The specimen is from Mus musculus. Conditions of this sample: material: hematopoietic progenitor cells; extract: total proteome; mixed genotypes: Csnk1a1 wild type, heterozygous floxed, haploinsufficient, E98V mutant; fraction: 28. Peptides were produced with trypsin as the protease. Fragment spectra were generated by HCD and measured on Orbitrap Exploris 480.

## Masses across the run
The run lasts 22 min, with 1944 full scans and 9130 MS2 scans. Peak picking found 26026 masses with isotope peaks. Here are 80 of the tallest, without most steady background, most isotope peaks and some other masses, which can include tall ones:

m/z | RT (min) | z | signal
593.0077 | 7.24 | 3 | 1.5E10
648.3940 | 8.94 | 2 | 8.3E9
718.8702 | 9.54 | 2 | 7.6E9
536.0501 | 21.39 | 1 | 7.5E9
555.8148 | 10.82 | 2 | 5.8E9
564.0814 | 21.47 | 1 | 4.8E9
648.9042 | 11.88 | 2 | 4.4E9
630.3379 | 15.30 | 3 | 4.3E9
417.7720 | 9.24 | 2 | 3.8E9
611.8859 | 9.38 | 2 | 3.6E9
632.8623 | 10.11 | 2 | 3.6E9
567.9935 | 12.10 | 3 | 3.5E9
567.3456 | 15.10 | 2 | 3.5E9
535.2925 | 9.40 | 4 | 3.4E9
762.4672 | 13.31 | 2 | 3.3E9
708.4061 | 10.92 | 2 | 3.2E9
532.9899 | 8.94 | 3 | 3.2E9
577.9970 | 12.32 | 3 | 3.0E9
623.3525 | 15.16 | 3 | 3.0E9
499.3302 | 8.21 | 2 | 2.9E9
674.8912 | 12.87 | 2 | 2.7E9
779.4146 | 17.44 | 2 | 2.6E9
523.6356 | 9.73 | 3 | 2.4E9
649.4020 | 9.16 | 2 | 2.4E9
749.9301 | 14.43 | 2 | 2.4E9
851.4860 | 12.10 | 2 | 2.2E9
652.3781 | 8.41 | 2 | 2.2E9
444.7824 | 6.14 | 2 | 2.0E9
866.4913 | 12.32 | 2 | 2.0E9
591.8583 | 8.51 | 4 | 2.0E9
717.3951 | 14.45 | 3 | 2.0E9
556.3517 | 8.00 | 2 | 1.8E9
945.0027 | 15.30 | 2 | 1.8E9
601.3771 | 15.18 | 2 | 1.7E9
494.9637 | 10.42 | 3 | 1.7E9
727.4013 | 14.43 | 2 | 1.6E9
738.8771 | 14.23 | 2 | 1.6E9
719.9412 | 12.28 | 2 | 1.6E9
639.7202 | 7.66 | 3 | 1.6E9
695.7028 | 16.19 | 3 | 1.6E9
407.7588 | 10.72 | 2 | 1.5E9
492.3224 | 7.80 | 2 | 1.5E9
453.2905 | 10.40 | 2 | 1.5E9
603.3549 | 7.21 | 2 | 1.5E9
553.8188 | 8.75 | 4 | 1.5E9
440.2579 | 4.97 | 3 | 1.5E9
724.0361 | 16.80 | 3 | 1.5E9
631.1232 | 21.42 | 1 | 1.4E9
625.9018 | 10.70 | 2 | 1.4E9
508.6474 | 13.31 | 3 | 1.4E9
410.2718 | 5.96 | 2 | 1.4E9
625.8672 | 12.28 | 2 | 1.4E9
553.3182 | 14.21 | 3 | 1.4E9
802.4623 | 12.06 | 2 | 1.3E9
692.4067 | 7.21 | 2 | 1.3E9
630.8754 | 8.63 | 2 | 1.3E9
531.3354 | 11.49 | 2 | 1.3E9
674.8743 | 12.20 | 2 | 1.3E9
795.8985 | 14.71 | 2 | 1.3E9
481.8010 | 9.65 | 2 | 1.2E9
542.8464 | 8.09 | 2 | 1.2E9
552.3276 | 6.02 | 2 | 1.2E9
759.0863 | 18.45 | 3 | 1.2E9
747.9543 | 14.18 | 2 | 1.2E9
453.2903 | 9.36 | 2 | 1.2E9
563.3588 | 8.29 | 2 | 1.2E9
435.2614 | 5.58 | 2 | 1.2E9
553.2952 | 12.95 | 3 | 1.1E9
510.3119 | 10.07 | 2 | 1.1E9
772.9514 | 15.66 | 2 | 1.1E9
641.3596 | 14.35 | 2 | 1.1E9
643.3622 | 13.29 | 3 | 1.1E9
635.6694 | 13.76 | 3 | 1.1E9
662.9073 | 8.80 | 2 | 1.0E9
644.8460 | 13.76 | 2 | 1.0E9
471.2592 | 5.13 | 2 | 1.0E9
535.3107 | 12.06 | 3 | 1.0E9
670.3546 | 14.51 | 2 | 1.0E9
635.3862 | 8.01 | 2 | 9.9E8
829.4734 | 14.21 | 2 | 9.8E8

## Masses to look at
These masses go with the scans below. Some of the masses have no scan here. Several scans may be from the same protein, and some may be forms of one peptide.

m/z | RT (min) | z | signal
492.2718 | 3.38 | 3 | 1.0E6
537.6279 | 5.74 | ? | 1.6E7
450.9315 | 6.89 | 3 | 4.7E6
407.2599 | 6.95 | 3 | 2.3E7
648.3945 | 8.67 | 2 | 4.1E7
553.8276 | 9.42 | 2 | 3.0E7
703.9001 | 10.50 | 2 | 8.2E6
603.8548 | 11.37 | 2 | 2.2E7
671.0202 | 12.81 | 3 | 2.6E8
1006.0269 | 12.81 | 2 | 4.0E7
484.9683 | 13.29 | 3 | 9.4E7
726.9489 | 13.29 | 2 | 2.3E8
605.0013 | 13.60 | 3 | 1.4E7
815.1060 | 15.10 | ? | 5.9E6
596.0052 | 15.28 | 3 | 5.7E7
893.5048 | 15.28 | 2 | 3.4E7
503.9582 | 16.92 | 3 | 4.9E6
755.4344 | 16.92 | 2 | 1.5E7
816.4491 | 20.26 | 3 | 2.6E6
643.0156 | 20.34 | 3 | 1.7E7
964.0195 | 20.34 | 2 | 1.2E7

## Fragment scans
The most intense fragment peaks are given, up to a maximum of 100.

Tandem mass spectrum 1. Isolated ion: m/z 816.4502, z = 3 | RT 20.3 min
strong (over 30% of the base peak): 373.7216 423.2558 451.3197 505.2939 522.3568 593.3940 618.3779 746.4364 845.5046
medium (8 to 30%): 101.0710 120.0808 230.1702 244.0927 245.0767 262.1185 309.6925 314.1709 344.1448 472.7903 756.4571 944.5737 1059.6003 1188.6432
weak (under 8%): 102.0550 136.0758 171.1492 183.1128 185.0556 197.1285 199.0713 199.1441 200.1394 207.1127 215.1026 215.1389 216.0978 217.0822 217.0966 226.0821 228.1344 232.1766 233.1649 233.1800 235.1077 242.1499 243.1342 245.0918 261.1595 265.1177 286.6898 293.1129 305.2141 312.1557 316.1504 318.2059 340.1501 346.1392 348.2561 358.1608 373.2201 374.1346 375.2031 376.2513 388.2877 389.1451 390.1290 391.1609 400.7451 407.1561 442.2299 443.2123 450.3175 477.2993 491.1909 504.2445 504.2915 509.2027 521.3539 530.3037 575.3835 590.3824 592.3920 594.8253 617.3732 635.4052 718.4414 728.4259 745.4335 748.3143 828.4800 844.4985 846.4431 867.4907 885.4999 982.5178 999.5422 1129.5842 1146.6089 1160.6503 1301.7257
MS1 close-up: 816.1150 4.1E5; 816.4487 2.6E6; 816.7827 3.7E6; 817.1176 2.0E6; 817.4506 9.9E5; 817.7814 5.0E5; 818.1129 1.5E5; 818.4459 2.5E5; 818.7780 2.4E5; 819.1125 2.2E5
Sequences that fit:
  (+304.21)-AEIQVVDEIFNEYAAK(+304.21): very high
Matched peaks: b4 746.4364 | b5 845.5046 | y2 522.3568 | y1 451.3197 | y3 593.3940 | b2 505.2939 | b3 618.3779 | b8 1188.6432 | y4 756.4571 | b6 944.5737 | Imm-F 120.0808 | b7 1059.6003 | DE internal 245.0767 | FN internal 262.1185 | NE internal 244.0927 | Imm-Q 101.0710 | VDE internal 344.1448 | VVD internal 314.1709 | b1 376.2513 | VD internal 215.1026 | FNE internal 391.1609 | y5 885.4999 | Imm-Y 136.0758 | y6 999.5422 | tag ion 305.2141 | y7 1146.6089 | b9 1301.7257 | a4 718.4414 | Imm-E 102.0550 | NE-H2O internal 226.0821 | IQ internal 242.1499 | a3 590.3824 | NEY internal 407.1561 | DEI internal 358.1608 | VV-CO internal 171.1492 | b5-NH3 828.4800 | NE-CO internal 216.0978 | VV internal 199.1441 | y7-NH3 1129.5842 | DE-CO internal 217.0822 | VVDE internal 443.2123 | a8 1160.6503 | y5-H2O 867.4907 | y6-NH3 982.5178 | a2 477.2993 | IFN internal 375.2031 | IF-CO internal 233.1649 | QV internal 228.1344 | IF internal 261.1595 | YA internal 235.1077 | EI internal 243.1342 | a1 348.2561 | EI-CO internal 215.1389 | YA-CO internal 207.1127 | QV-CO internal 200.1394 | NEY-H2O internal 389.1451 | QVVD internal 442.2299 | EIFN internal 504.2445 | b4-H2O 728.4259 | DEI-H2O internal 340.1501 | y3-H2O 575.3835 | EY-CO internal 265.1177 | EY internal 293.1129

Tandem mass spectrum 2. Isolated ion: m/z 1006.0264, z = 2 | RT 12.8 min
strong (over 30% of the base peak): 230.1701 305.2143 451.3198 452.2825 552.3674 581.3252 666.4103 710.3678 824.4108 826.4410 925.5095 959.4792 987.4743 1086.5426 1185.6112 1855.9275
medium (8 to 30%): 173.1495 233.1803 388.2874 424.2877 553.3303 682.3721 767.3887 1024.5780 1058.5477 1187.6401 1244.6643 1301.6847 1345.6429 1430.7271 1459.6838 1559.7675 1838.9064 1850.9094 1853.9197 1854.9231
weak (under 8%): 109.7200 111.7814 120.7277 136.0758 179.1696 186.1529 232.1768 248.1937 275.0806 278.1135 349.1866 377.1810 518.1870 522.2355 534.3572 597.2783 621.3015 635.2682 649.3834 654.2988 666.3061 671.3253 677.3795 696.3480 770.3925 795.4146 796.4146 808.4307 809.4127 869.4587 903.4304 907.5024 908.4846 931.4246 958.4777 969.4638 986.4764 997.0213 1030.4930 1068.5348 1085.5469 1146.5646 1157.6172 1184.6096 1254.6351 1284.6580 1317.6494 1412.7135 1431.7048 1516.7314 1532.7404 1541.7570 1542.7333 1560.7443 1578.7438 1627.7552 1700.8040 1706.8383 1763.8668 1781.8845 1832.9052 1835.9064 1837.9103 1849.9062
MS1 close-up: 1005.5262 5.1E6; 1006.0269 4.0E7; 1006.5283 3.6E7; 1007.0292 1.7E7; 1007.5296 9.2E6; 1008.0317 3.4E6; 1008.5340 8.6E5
Sequences that fit:
  (+304.21)-FEEGGYVVC(+57.02)NTK(+304.21): very high
Matched peaks: b6 987.4743 | b7 1086.5426 | y4 826.4410 | b8 1185.6112 | y5 925.5095 | y1 451.3198 | b5 824.4108 | b1 452.2825 | a6 959.4792 | b2 581.3252 | tag ion 305.2143 | b3 710.3678 | y2 552.3674 | y3 666.4103 | a1 424.2877 | y6 1024.5780 | y9 1301.6847 | b4 767.3887 | b9 1345.6429 | a7 1058.5477 | b10 1459.6838 | a3 682.3721 | y11 1559.7675 | y10 1430.7271 | y7 1187.6401 | y8 1244.6643 | a2 553.3303 | y4-NH3 809.4127 | a9 1317.6494 | Imm-Y 136.0758 | b11 1560.7443 | a8 1157.6172 | b7-H2O 1068.5348 | precursor-H2O++ 997.0213 | y3-NH3 649.3834 | a5 796.4146 | y4-H2O 808.4307 | b11-H2O 1542.7333 | GGYV internal 377.1810 | YVVC(+57.02) internal 522.2355 | b6-H2O 969.4638 | GGY internal 278.1135 | y5-NH3 908.4846 | y2-H2O 534.3572 | a11 1532.7404 | y5-H2O 907.5024 | y11-H2O 1541.7570 | y10-H2O 1412.7135 | y9-NH3 1284.6580 | C(+57.02)N internal 275.0806

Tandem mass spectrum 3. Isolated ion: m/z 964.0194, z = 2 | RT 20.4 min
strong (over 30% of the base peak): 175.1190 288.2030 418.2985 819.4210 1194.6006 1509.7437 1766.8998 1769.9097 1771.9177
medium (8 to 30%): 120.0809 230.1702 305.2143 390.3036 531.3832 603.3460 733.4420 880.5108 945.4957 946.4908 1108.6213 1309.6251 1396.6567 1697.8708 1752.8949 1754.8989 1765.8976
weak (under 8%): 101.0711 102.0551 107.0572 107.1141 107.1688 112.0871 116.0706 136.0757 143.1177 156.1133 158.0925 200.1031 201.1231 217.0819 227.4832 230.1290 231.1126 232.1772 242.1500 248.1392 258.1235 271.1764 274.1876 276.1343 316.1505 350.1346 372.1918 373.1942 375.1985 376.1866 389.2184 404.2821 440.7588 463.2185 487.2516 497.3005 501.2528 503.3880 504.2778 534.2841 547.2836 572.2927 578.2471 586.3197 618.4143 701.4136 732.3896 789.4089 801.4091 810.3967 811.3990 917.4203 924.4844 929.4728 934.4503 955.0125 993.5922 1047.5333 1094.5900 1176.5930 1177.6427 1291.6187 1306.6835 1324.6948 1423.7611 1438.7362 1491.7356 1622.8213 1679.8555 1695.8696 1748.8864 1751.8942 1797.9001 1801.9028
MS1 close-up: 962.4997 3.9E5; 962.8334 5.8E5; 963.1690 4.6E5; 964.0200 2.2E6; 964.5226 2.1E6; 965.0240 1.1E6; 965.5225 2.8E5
Sequences that fit:
  (+304.21)-LLSDFLDSEVSELR: very high
Matched peaks: y7 819.4210 | y10 1194.6006 | y1 175.1190 | b1 418.2985 | y2 288.2030 | y13 1509.7437 | b4 733.4420 | y5 603.3460 | y12 1396.6567 | a1 390.3036 | tag ion 305.2143 | b5 880.5108 | b2 531.3832 | b7 1108.6213 | y11 1309.6251 | Imm-F 120.0809 | y1-NH3 158.0925 | y4 504.2778 | y2-NH3 271.1764 | SE internal 217.0819 | y8 934.4503 | b9 1324.6948 | b6 993.5922 | y7-H2O 801.4091 | y9 1047.5333 | precursor-H2O++ 955.0125 | Imm-R-NH3 112.0871 | y5-NH3 586.3197 | Imm-E 102.0551 | LSD internal 316.1505 | b10 1423.7611 | y6 732.3896 | DFL internal 376.1866 | b3 618.4143 | y13-H2O 1491.7356 | y8-NH3 917.4203 | LSDF internal 463.2185 | y10-H2O 1176.5930 | b9-H2O 1306.6835 | y4-NH3 487.2516 | a2 503.3880 | LS internal 201.1231 | y11-H2O 1291.6187 | b8-H2O 1177.6427 | SDF internal 350.1346

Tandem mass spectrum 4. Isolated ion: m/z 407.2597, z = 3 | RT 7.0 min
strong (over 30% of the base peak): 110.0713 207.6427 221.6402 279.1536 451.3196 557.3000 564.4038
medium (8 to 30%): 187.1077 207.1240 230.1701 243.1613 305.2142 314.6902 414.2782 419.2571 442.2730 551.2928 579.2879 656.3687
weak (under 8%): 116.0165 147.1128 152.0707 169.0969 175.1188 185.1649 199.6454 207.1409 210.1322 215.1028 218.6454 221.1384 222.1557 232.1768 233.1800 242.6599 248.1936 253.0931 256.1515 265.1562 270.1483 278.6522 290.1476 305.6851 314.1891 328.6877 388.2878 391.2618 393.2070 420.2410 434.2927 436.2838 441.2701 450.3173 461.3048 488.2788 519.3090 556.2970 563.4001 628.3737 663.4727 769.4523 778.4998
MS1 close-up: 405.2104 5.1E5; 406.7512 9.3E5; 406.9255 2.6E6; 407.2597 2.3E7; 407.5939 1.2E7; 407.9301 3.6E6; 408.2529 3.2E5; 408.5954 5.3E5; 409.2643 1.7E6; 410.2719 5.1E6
Sequences that fit:
  (+42.01)-SLLGSGVLK(+304.21): low
Matched peaks: y1 451.3196 | b6 557.3000 | y2 564.4038 | tag ion 305.2142 | b7 656.3687 | a7 628.3737 | y3 663.4727 | y1-NH3 434.2927 | b8 769.4523

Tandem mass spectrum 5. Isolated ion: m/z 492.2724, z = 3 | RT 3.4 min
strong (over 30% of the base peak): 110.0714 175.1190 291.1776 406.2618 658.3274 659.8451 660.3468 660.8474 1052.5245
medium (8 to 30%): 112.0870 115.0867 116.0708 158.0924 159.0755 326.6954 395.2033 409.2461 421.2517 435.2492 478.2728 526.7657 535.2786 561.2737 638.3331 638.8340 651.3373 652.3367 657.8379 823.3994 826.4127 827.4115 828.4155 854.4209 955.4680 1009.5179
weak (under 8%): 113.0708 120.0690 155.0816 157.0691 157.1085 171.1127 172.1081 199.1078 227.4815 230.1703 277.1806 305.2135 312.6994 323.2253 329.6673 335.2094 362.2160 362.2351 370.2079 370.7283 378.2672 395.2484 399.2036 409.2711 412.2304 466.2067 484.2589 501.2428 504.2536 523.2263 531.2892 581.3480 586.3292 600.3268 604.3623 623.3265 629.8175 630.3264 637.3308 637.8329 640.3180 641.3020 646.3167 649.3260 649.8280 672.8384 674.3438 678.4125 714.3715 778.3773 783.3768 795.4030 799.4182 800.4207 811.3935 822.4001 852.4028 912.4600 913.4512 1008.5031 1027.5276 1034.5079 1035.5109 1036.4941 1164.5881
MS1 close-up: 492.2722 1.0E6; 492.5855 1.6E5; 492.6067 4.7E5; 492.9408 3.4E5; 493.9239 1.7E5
Sequences that fit:
  (+304.21)-TPTGRPGGGGGTR: very high
Matched peaks: y8 658.3274 | y1 175.1190 | y12-NH3 1052.5245 | b1 406.2618 | Imm-R-NH3 112.0870 | y7 561.2737 | y1-NH3 158.0924 | y12++ 535.2786 | y11-NH3 955.4680 | y10-NH3 854.4209 | y12-NH3++ 526.7657 | b5++ 409.2461 | y8++ 329.6673 | tag ion 305.2135 | y8-NH3 641.3020 | y6 504.2536 | b11++ 600.3268 | y1-H2O 157.1085 | b3 604.3623 | y8-H2O 640.3180 | PTGR internal 412.2304 | a1 378.2672 | y9-NH3++ 399.2036

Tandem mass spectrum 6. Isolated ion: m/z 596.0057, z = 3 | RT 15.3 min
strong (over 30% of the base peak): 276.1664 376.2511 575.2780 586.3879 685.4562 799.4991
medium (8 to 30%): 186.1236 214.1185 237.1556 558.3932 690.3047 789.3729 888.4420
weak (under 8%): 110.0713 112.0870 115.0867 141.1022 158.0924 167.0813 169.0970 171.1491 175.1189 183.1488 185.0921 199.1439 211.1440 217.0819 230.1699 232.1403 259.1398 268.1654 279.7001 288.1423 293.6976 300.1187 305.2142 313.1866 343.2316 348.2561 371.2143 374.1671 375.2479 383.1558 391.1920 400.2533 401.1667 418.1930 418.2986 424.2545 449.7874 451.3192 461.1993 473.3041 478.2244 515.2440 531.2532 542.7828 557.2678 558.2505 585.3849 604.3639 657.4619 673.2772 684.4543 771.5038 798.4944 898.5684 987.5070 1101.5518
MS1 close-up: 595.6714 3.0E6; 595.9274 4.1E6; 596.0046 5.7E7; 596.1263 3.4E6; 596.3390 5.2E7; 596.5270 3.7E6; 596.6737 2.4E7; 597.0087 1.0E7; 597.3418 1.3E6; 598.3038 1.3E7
Sequences that fit:
  (+304.21)-APIVNVVVDPSDTR: very high
Matched peaks: y5 575.2780 | b3 586.3879 | y2 276.1664 | b1 376.2511 | b5 799.4991 | b4 685.4562 | VN internal 214.1185 | y8 888.4420 | y7 789.3729 | a3 558.3932 | VN-CO internal 186.1236 | y6 690.3047 | b2 473.3041 | y1 175.1189 | y5-NH3 558.2505 | VV-CO internal 171.1491 | y5-H2O 557.2678 | DPS internal 300.1187 | a1 348.2561 | tag ion 305.2142 | a5 771.5038 | a4 657.4619 | b6 898.5684 | y2-NH3 259.1398 | VV internal 199.1439 | VNV internal 313.1866 | PS internal 185.0921 | y10 1101.5518 | y1-NH3 158.0924 | y5++ 288.1423 | y4 478.2244 | PIVN internal 424.2545 | y9 987.5070 | PSDT internal 401.1667 | y6-NH3 673.2772 | y3-NH3 374.1671 | PI internal 211.1440 | PI-CO internal 183.1488 | y3 391.1920 | PS-H2O internal 167.0813 | y4-NH3 461.1993 | Imm-R-NH3 112.0870 | DT internal 217.0819

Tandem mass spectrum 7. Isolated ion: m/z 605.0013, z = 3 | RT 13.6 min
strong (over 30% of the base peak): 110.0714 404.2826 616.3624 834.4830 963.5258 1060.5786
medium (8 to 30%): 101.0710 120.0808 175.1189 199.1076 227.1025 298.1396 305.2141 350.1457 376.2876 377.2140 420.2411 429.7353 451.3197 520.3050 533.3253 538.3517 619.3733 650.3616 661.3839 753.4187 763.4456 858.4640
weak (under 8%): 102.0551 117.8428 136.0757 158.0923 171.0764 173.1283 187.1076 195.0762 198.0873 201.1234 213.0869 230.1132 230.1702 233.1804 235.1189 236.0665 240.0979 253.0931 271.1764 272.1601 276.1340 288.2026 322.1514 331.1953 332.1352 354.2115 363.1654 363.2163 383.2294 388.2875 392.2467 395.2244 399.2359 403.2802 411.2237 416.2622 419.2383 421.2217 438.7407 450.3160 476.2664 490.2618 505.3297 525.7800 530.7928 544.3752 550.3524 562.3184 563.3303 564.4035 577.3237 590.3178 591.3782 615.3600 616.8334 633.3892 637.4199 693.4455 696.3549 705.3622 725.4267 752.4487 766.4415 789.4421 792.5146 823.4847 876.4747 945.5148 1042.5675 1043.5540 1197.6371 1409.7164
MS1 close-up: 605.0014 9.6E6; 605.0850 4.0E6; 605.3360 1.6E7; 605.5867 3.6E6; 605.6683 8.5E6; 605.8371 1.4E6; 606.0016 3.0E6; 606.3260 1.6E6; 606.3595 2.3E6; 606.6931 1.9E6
Sequences that fit:
  (+304.21)-VPDHPEALSFQIR: very high
Matched peaks: Imm-H 110.0714 | y9 1060.5786 | b3 616.3624 | b1 404.2826 | y7 834.4830 | y8 963.5258 | Imm-F 120.0808 | y5 650.3616 | PE internal 227.1025 | y6 763.4456 | PE-CO internal 199.1076 | PEA internal 298.1396 | Imm-Q 101.0710 | y1 175.1189 | a1 376.2876 | b4++ 377.2140 | tag ion 305.2141 | b4 753.4187 | PDH internal 350.1457 | y12 1409.7164 | y10 1197.6371 | b6++ 490.2618 | a4 725.4267 | y4 563.3303 | y8-H2O 945.5148 | y1-NH3 158.0923 | b7++ 525.7800 | y12++ 705.3622 | b9-H2O++ 616.8334 | y10-H2O++ 590.3178 | y9++ 530.7928 | HP internal 235.1189 | Imm-E 102.0551 | PD internal 213.0869 | y9-NH3 1043.5540 | PEAL internal 411.2237 | SFQ internal 363.1654 | LS internal 201.1234 | LS-CO internal 173.1283 | y9-H2O 1042.5675 | FQ internal 276.1340 | y2-NH3 271.1764 | y2 288.2026 | y3 416.2622 | y3-NH3 399.2359 | DH internal 253.0931 | ALS internal 272.1601 | y12-H2O++ 696.3549

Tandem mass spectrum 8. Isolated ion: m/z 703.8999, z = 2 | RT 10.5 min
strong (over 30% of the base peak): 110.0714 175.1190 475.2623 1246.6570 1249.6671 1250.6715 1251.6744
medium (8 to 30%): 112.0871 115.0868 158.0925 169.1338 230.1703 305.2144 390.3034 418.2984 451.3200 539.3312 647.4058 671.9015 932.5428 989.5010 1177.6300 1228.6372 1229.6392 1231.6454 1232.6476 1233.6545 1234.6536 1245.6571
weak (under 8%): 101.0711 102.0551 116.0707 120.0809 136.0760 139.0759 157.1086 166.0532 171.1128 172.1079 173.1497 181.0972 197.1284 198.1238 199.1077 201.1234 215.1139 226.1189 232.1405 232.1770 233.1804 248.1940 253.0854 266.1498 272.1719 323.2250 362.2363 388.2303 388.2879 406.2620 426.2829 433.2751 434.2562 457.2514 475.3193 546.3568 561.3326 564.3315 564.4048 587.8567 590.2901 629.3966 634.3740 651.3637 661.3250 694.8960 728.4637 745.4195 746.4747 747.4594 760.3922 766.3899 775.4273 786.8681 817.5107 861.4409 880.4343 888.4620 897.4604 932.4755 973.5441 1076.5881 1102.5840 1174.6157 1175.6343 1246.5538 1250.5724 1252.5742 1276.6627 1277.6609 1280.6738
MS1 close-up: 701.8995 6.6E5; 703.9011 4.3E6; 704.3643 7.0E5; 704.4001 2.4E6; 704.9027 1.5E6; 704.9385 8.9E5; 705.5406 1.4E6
Sequences that fit:
  (+304.21)-LGATVADSGVGR: very high
Matched peaks: y5 475.2623 | y1 175.1190 | tag ion 305.2144 | y11 989.5010 | b1 418.2984 | y1-NH3 158.0925 | b4 647.4058 | a1 390.3034 | b7 932.5428 | Imm-R-NH3 112.0871 | b5 746.4747 | b2 475.3193 | y2-NH3 215.1139 | b9 1076.5881 | b3 546.3568 | y7 661.3250 | y6 590.2901 | y5-H2O 457.2514 | y4 388.2303 | y9 861.4409 | y8 760.3922 | precursor-H2O++ 694.8960 | b4-H2O 629.3966 | b5-H2O 728.4637 | y2 232.1405 | y1-H2O 157.1086 | y10 932.4755 | b6 817.5107

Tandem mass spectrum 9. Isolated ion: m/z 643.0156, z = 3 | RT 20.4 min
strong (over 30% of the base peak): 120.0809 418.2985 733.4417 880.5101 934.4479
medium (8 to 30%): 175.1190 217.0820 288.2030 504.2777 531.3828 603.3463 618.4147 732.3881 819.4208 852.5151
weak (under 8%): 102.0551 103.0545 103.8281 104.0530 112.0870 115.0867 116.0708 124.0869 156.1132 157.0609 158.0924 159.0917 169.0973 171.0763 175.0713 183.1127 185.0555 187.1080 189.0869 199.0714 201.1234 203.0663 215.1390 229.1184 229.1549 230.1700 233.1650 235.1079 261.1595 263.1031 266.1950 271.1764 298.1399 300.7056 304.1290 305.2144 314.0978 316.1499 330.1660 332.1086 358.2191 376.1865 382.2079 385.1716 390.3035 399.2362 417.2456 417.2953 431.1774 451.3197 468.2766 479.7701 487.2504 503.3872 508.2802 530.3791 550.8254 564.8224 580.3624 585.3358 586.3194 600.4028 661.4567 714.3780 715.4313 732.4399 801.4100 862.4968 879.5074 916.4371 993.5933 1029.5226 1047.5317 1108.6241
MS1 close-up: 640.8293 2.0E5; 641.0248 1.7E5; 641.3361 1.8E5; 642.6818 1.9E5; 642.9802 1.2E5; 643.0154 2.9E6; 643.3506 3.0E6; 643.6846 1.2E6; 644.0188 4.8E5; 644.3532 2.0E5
Same neutral mass as scan 3, at another charge and at about the same time. Recurring here: scan 3's y1, y2, y4, y5, y6, y7, y8 and y9.
Sequences that fit:
  (+304.21)-LLSDFLDSEVSELR: very high
Matched peaks: b4 733.4417 | Imm-F 120.0809 | y8 934.4479 | b5 880.5101 | b1 418.2985 | y7 819.4208 | y5 603.3463 | y4 504.2777 | b2 531.3828 | y2 288.2030 | y1 175.1190 | a5 852.5151 | SE internal 217.0820 | y6 732.3881 | b3 618.4147 | y9 1047.5317 | y8-H2O 916.4371 | y2-NH3 271.1764 | LSD-H2O internal 298.1399 | a1 390.3035 | DSE-H2O internal 314.0978 | DF-CO internal 235.1079 | Imm-E 102.0551 | SD internal 203.0663 | tag ion 305.2144 | LSD internal 316.1499 | y3 417.2456 | b3-H2O 600.4028 | y1-NH3 158.0924 | SE-CO internal 189.0869 | DSE internal 332.1086 | FL-CO internal 233.1650 | LD internal 229.1184 | b4-H2O 715.4313 | SE-H2O internal 199.0714 | LS-H2O internal 183.1127 | LS internal 201.1234 | SD-H2O internal 185.0555 | y4-NH3 487.2504 | y7-H2O 801.4100 | y6-H2O 714.3780 | SD-CO internal 175.0713 | b6 993.5933 | b7 1108.6241 | y9-H2O 1029.5226 | DFL internal 376.1865 | FL internal 261.1595 | y5-H2O 585.3358 | DSEV internal 431.1774 | b5-H2O 862.4968 | DF internal 263.1031 | VS internal 187.1080 | y5-NH3 586.3194 | Imm-R-NH3 112.0870 | SEL internal 330.1660 | VS-H2O internal 169.0973 | a2 503.3872 | y3-H2O 399.2362

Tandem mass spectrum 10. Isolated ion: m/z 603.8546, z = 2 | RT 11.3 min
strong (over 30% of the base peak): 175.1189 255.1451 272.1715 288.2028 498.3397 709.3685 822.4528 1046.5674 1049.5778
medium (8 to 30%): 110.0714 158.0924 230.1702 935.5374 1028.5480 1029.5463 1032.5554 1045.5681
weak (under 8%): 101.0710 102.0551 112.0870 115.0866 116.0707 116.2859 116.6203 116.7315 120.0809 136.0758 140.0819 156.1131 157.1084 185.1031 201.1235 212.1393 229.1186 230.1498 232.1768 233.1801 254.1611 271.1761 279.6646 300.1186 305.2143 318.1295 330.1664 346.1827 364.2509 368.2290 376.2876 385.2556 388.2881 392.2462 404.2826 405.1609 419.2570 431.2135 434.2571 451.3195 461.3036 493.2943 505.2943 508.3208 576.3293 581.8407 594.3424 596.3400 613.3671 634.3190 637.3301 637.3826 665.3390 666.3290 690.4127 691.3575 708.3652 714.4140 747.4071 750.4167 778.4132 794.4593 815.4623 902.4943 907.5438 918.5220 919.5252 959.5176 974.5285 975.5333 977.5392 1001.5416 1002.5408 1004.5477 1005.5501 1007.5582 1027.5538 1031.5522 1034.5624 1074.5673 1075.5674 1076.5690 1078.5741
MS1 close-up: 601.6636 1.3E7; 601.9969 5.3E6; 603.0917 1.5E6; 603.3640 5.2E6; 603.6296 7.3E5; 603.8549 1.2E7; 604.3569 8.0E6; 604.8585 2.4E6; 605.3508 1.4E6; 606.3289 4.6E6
Sequences that fit:
  (+304.21)-STTDLLPR: very high
Matched peaks: y4 498.3397 | b4 709.3685 | y2-NH3 255.1451 | y2 272.1715 | b5 822.4528 | y1 175.1189 | b6 935.5374 | y1-NH3 158.0924 | Imm-R-NH3 112.0870 | y3 385.2556 | tag ion 305.2143 | b1 392.2462 | y5 613.3671 | y7 815.4623 | y3-NH3 368.2290 | a5 794.4593 | y6 714.4140 | b2 493.2943 | b3 594.3424 | y2-H2O 254.1611 | y5-NH3 596.3400 | TTD internal 318.1295 | TTDL internal 431.2135 | y1-H2O 157.1084 | DL-CO internal 201.1235 | a6 907.5438 | b4-H2O 691.3575 | b3-H2O 576.3293 | TDL internal 330.1664 | a1 364.2509 | DL internal 229.1186 | TTD-H2O internal 300.1186

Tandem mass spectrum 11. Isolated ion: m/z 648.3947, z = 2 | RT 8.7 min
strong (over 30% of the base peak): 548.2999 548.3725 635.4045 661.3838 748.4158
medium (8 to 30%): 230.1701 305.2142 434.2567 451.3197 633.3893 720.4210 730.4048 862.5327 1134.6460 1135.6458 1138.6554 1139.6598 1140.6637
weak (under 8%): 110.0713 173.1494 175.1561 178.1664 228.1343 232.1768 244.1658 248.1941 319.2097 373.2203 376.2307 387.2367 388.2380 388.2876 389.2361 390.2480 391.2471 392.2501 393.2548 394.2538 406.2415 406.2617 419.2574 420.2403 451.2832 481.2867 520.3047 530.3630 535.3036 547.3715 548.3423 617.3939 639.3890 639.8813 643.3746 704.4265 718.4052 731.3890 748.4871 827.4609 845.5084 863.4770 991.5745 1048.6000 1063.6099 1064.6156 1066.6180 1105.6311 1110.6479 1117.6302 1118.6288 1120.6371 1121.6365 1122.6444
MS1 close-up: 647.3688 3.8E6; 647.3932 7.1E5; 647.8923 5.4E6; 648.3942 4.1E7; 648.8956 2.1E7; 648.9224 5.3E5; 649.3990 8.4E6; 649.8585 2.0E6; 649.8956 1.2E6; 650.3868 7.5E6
Sequences that fit:
  (+304.21)-EGGISPK(+304.21): moderate
Matched peaks: y2 548.3725 | b5 748.4158 | b4 661.3838 | b3 548.2999 | y3 635.4045 | b1 434.2567 | a4 633.3893 | tag ion 305.2142 | y1 451.3197 | a5 720.4210 | y6 862.5327 | b5-H2O 730.4048 | a1 406.2617 | a3 520.3047 | y4 748.4871 | y5-H2O++ 394.2538 | precursor-NH3++ 639.8813 | y3-H2O 617.3939 | precursor-H2O++ 639.3890 | b4-H2O 643.3746 | GGI internal 228.1343 | y6-NH3 845.5084 | b6-H2O 827.4609 | y2-H2O 530.3630

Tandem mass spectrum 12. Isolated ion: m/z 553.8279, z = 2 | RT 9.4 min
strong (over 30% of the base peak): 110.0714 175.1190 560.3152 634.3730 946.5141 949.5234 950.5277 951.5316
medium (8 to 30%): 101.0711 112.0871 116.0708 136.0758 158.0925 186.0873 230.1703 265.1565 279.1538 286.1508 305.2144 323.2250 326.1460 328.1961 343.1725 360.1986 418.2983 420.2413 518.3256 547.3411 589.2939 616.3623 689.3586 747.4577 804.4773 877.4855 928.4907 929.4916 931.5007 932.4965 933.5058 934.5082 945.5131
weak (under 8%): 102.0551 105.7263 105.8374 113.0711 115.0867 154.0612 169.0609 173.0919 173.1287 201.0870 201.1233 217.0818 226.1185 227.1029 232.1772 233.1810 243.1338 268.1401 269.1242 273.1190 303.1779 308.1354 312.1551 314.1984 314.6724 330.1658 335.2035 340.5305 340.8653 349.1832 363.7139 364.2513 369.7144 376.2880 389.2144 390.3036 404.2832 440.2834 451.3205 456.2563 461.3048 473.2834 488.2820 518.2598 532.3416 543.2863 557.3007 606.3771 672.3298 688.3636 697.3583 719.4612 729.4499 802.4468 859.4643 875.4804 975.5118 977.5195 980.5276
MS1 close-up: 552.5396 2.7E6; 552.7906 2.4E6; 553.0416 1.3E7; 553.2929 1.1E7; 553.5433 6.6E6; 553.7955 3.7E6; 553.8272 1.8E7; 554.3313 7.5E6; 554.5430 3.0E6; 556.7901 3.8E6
Sequences that fit:
  (+304.21)-LESIGQR: very high
Matched peaks: y1 175.1190 | y5 560.3152 | b3 634.3730 | b2 547.3411 | y1-NH3 158.0925 | tag ion 305.2144 | b1 418.2983 | y3-NH3 343.1725 | Imm-R-NH3 112.0871 | y6 689.3586 | b5 804.4773 | Imm-Q 101.0711 | b3-H2O 616.3623 | b4 747.4577 | y3 360.1986 | y2-NH3 286.1508 | Imm-E 102.0551 | y4 473.2834 | a3 606.3771 | a1 390.3036 | y4-NH3 456.2563 | a4 719.4612 | ESI-H2O internal 312.1551 | y5-NH3 543.2863 | y2 303.1779 | y6-NH3 672.3298 | b4-H2O 729.4499 | ESI internal 330.1658

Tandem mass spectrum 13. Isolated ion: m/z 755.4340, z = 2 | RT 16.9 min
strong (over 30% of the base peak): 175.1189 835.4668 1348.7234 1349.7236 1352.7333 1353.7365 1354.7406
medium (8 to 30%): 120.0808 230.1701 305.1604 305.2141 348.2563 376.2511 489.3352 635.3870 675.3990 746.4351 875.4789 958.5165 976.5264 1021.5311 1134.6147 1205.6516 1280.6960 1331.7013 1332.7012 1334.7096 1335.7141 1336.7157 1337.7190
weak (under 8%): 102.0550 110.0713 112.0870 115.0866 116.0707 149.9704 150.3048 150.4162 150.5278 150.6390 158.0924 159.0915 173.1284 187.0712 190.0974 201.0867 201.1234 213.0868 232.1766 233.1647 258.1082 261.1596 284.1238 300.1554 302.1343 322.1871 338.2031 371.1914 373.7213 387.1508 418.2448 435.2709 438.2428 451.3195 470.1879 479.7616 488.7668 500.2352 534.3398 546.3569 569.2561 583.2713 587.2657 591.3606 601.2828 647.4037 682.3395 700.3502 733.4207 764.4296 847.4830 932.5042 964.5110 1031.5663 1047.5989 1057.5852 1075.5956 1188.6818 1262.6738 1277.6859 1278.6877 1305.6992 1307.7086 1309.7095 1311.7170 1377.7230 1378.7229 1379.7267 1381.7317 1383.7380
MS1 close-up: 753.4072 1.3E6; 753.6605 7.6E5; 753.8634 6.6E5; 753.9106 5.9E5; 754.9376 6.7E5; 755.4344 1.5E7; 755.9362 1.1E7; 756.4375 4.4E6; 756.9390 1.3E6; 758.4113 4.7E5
Sequences that fit:
  (+304.21)-ALGEAETVLFR: very high
Matched peaks: y1 175.1189 | y7 835.4668 | b1 376.2511 | y5 635.3870 | b4 675.3990 | y10 1134.6147 | y9 1021.5311 | b5 746.4351 | b6 875.4789 | b7 976.5264 | b7-H2O 958.5165 | Imm-F 120.0808 | y2-NH3 305.1604 | a1 348.2563 | b2 489.3352 | tag ion 305.2141 | y2 322.1871 | y3 435.2709 | b8 1075.5956 | y1-NH3 158.0924 | y4 534.3398 | b3 546.3569 | Imm-E 102.0550 | b8-H2O 1057.5852 | AET-H2O internal 284.1238 | y6 764.4296 | Imm-R-NH3 112.0870 | y8 964.5110 | b9 1188.6818 | LGE internal 300.1554 | GEA internal 258.1082 | LGEA internal 371.1914 | AET internal 302.1343 | a4 647.4037 | GEAE internal 387.1508 | a6 847.4830 | a8 1047.5989

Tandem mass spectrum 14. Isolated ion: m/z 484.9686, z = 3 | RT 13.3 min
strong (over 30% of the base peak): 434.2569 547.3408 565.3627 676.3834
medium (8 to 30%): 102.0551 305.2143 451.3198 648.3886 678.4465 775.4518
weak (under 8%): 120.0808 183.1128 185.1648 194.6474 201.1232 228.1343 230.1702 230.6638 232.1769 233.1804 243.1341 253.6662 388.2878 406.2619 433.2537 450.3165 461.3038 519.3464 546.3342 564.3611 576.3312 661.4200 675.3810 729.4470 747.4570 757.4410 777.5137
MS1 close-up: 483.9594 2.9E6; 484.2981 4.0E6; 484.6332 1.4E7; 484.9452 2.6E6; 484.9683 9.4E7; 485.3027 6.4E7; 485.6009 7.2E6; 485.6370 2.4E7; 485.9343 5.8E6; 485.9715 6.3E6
Sequences that fit:
  (+304.21)-EIEVLNK(+304.21): very high
Matched peaks: b3 676.3834 | y2 565.3627 | b1 434.2569 | b2 547.3408 | y1 451.3198 | b4 775.4518 | Imm-E 102.0551 | tag ion 305.2143 | a3 648.3886 | y3 678.4465 | a4 747.4570 | a2 519.3464 | a1 406.2619 | y3-NH3 661.4200 | b4-H2O 757.4410 | LN internal 228.1343 | IE internal 243.1341 | y4 777.5137

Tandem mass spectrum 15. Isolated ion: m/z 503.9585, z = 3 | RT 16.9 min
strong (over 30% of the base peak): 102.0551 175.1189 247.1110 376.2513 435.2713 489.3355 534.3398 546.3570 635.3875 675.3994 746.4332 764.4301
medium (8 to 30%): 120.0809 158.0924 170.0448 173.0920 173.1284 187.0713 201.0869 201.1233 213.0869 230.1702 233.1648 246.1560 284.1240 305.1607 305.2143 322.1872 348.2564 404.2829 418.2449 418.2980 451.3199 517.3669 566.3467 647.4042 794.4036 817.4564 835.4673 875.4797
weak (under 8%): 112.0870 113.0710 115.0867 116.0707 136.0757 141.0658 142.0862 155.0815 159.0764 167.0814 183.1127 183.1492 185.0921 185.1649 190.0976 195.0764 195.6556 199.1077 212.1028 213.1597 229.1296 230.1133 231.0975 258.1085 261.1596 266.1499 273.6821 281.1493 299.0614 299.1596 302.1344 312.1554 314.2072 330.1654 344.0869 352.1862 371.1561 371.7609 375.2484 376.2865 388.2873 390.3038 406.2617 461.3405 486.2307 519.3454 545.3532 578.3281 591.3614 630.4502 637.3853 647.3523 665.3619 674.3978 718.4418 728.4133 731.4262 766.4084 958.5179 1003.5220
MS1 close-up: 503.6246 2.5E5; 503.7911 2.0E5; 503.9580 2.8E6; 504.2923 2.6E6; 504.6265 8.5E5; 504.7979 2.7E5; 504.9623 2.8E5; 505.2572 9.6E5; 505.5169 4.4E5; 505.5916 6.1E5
The same neutral mass as scan 13, at another charge and at about the same time. Shared peaks include scan 13's b6, y1, y2, y3, y4, y5, y6 and y7.
Sequences that fit:
  (+304.21)-ALGEAETVLFR: very high
Matched peaks: b4 675.3994 | Imm-E 102.0551 | b1 376.2513 | y5 635.3875 | b3 546.3570 | y3 435.2713 | y1 175.1189 | b2 489.3355 | y4 534.3398 | b5 746.4332 | y6 764.4301 | y2 322.1872 | Imm-F 120.0809 | GE internal 187.0713 | a4 647.4042 | y2-NH3 305.1607 | y7 835.4673 | TV-CO internal 173.1284 | a1 348.2564 | tag ion 305.2143 | EA internal 201.0869 | y1-NH3 158.0924 | EA-CO internal 173.0920 | ET-H2O internal 213.0869 | TV internal 201.1233 | y7-H2O 817.4564 | LF-CO internal 233.1648 | b6 875.4797 | AET-H2O internal 284.1240 | GE-CO internal 159.0764 | a2 461.3405 | b7-H2O 958.5179 | LF internal 261.1596 | ETV-H2O internal 312.1554 | a5 718.4418 | ET internal 231.0975 | VL-CO internal 185.1649 | GEA internal 258.1085 | Imm-R-NH3 112.0870 | TVL internal 314.2072 | TV-H2O internal 183.1127 | VL internal 213.1597 | ETV internal 330.1654 | AET internal 302.1344 | y9-H2O 1003.5220

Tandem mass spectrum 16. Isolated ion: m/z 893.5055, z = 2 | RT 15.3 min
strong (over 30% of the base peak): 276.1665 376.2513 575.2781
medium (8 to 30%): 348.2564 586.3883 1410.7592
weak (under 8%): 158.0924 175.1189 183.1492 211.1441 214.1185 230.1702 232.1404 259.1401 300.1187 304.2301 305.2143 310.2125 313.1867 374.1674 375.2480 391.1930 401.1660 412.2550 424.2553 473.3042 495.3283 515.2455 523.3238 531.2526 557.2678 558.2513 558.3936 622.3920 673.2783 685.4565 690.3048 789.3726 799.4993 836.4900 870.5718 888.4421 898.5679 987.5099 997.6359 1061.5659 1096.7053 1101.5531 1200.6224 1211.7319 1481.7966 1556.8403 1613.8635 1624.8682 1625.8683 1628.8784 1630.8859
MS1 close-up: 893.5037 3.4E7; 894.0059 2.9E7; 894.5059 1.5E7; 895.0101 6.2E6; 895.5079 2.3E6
The same neutral mass as scan 6, at another charge and at about the same time. Recurring here: scan 6's y2, y3, y5, y6, y7, y8, y9 and y10.
Sequences that fit:
  (+304.21)-APIVNVVVDPSDTR: very high
Matched peaks: y5 575.2781 | y2 276.1665 | b1 376.2513 | y13 1410.7592 | a1 348.2564 | b3 586.3883 | tag ion 305.2143 | b5 799.4993 | y1 175.1189 | b6 898.5679 | b4 685.4565 | y5-NH3 558.2513 | b9 1211.7319 | a3 558.3936 | PIVNV internal 523.3238 | y5-H2O 557.2678 | PIVN internal 424.2553 | y11 1200.6224 | y10 1101.5531 | PI-CO internal 183.1492 | PI internal 211.1441 | b7 997.6359 | y8 888.4421 | VNV internal 313.1867 | VN internal 214.1185 | b2 473.3042 | PIVNVV internal 622.3920 | PIV internal 310.2125 | y2-NH3 259.1401 | y7 789.3726 | DPS internal 300.1187 | y6 690.3048 | y9 987.5099 | y6-NH3 673.2783 | y1-NH3 158.0924 | a6 870.5718 | PSDT internal 401.1660 | b8 1096.7053 | VNVV internal 412.2550 | y3-NH3 374.1674 | y3 391.1930

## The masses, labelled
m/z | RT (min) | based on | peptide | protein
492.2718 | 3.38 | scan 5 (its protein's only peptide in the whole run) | (+304.21)-TPTGRPGGGGGTR | Srf (rests on one peptide)
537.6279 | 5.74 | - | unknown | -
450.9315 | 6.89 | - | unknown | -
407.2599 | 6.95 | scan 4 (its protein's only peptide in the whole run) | (+42.01)-SLLGSGVLK(+304.21) (uncertain) | Uncharacterized protein (Q8C546), if the peptide is right (rests on one peptide)
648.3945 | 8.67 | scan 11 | (+304.21)-EGGISPK(+304.21) (uncertain) | -
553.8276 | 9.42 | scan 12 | (+304.21)-LESIGQR | Prex1
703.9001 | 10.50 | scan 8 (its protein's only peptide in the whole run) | (+304.21)-LGATVADSGVGR | Wnk1 (rests on one peptide)
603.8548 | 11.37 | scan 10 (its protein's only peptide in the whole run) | (+304.21)-STTDLLPR | Prkd2 (rests on one peptide)
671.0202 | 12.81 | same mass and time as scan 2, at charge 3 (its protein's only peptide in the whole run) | (+304.21)-FEEGGYVVC(+57.02)NTK(+304.21) | Lgals9 (rests on one peptide)
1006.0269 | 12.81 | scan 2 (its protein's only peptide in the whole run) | (+304.21)-FEEGGYVVC(+57.02)NTK(+304.21) | Lgals9 (rests on one peptide)
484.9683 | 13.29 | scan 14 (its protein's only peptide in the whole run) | (+304.21)-EIEVLNK(+304.21) | Ola1 (rests on one peptide)
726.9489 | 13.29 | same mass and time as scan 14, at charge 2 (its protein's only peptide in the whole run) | (+304.21)-EIEVLNK(+304.21) | Ola1 (rests on one peptide)
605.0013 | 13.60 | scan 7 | (+304.21)-VPDHPEALSFQIR | Prex1
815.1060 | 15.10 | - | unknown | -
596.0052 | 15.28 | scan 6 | (+304.21)-APIVNVVVDPSDTR | Ncapg
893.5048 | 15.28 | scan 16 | (+304.21)-APIVNVVVDPSDTR | Ncapg
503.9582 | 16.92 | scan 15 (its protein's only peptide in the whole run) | (+304.21)-ALGEAETVLFR | Ankzf1 (rests on one peptide)
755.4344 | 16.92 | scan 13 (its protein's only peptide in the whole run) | (+304.21)-ALGEAETVLFR | Ankzf1 (rests on one peptide)
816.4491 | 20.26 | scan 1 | (+304.21)-AEIQVVDEIFNEYAAK(+304.21) | Rtcb
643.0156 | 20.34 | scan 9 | (+304.21)-LLSDFLDSEVSELR | Ncapg
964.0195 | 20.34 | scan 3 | (+304.21)-LLSDFLDSEVSELR | Ncapg

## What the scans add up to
- Scans 3, 6, 9 and 16: 2 peptides of Non-SMC condensin I complex, subunit G (Ncapg, E9PWG6). These scans cover residues 471-484 and 693-706 of its 1004 residues.
- Scans 7 and 12: 2 peptides of Phosphatidylinositol 3,4,5-trisphosphate-dependent Rac exchanger 1 protein (Prex1, Q69ZK0). These scans cover residues 707-719 and 917-923 of its 1650 residues.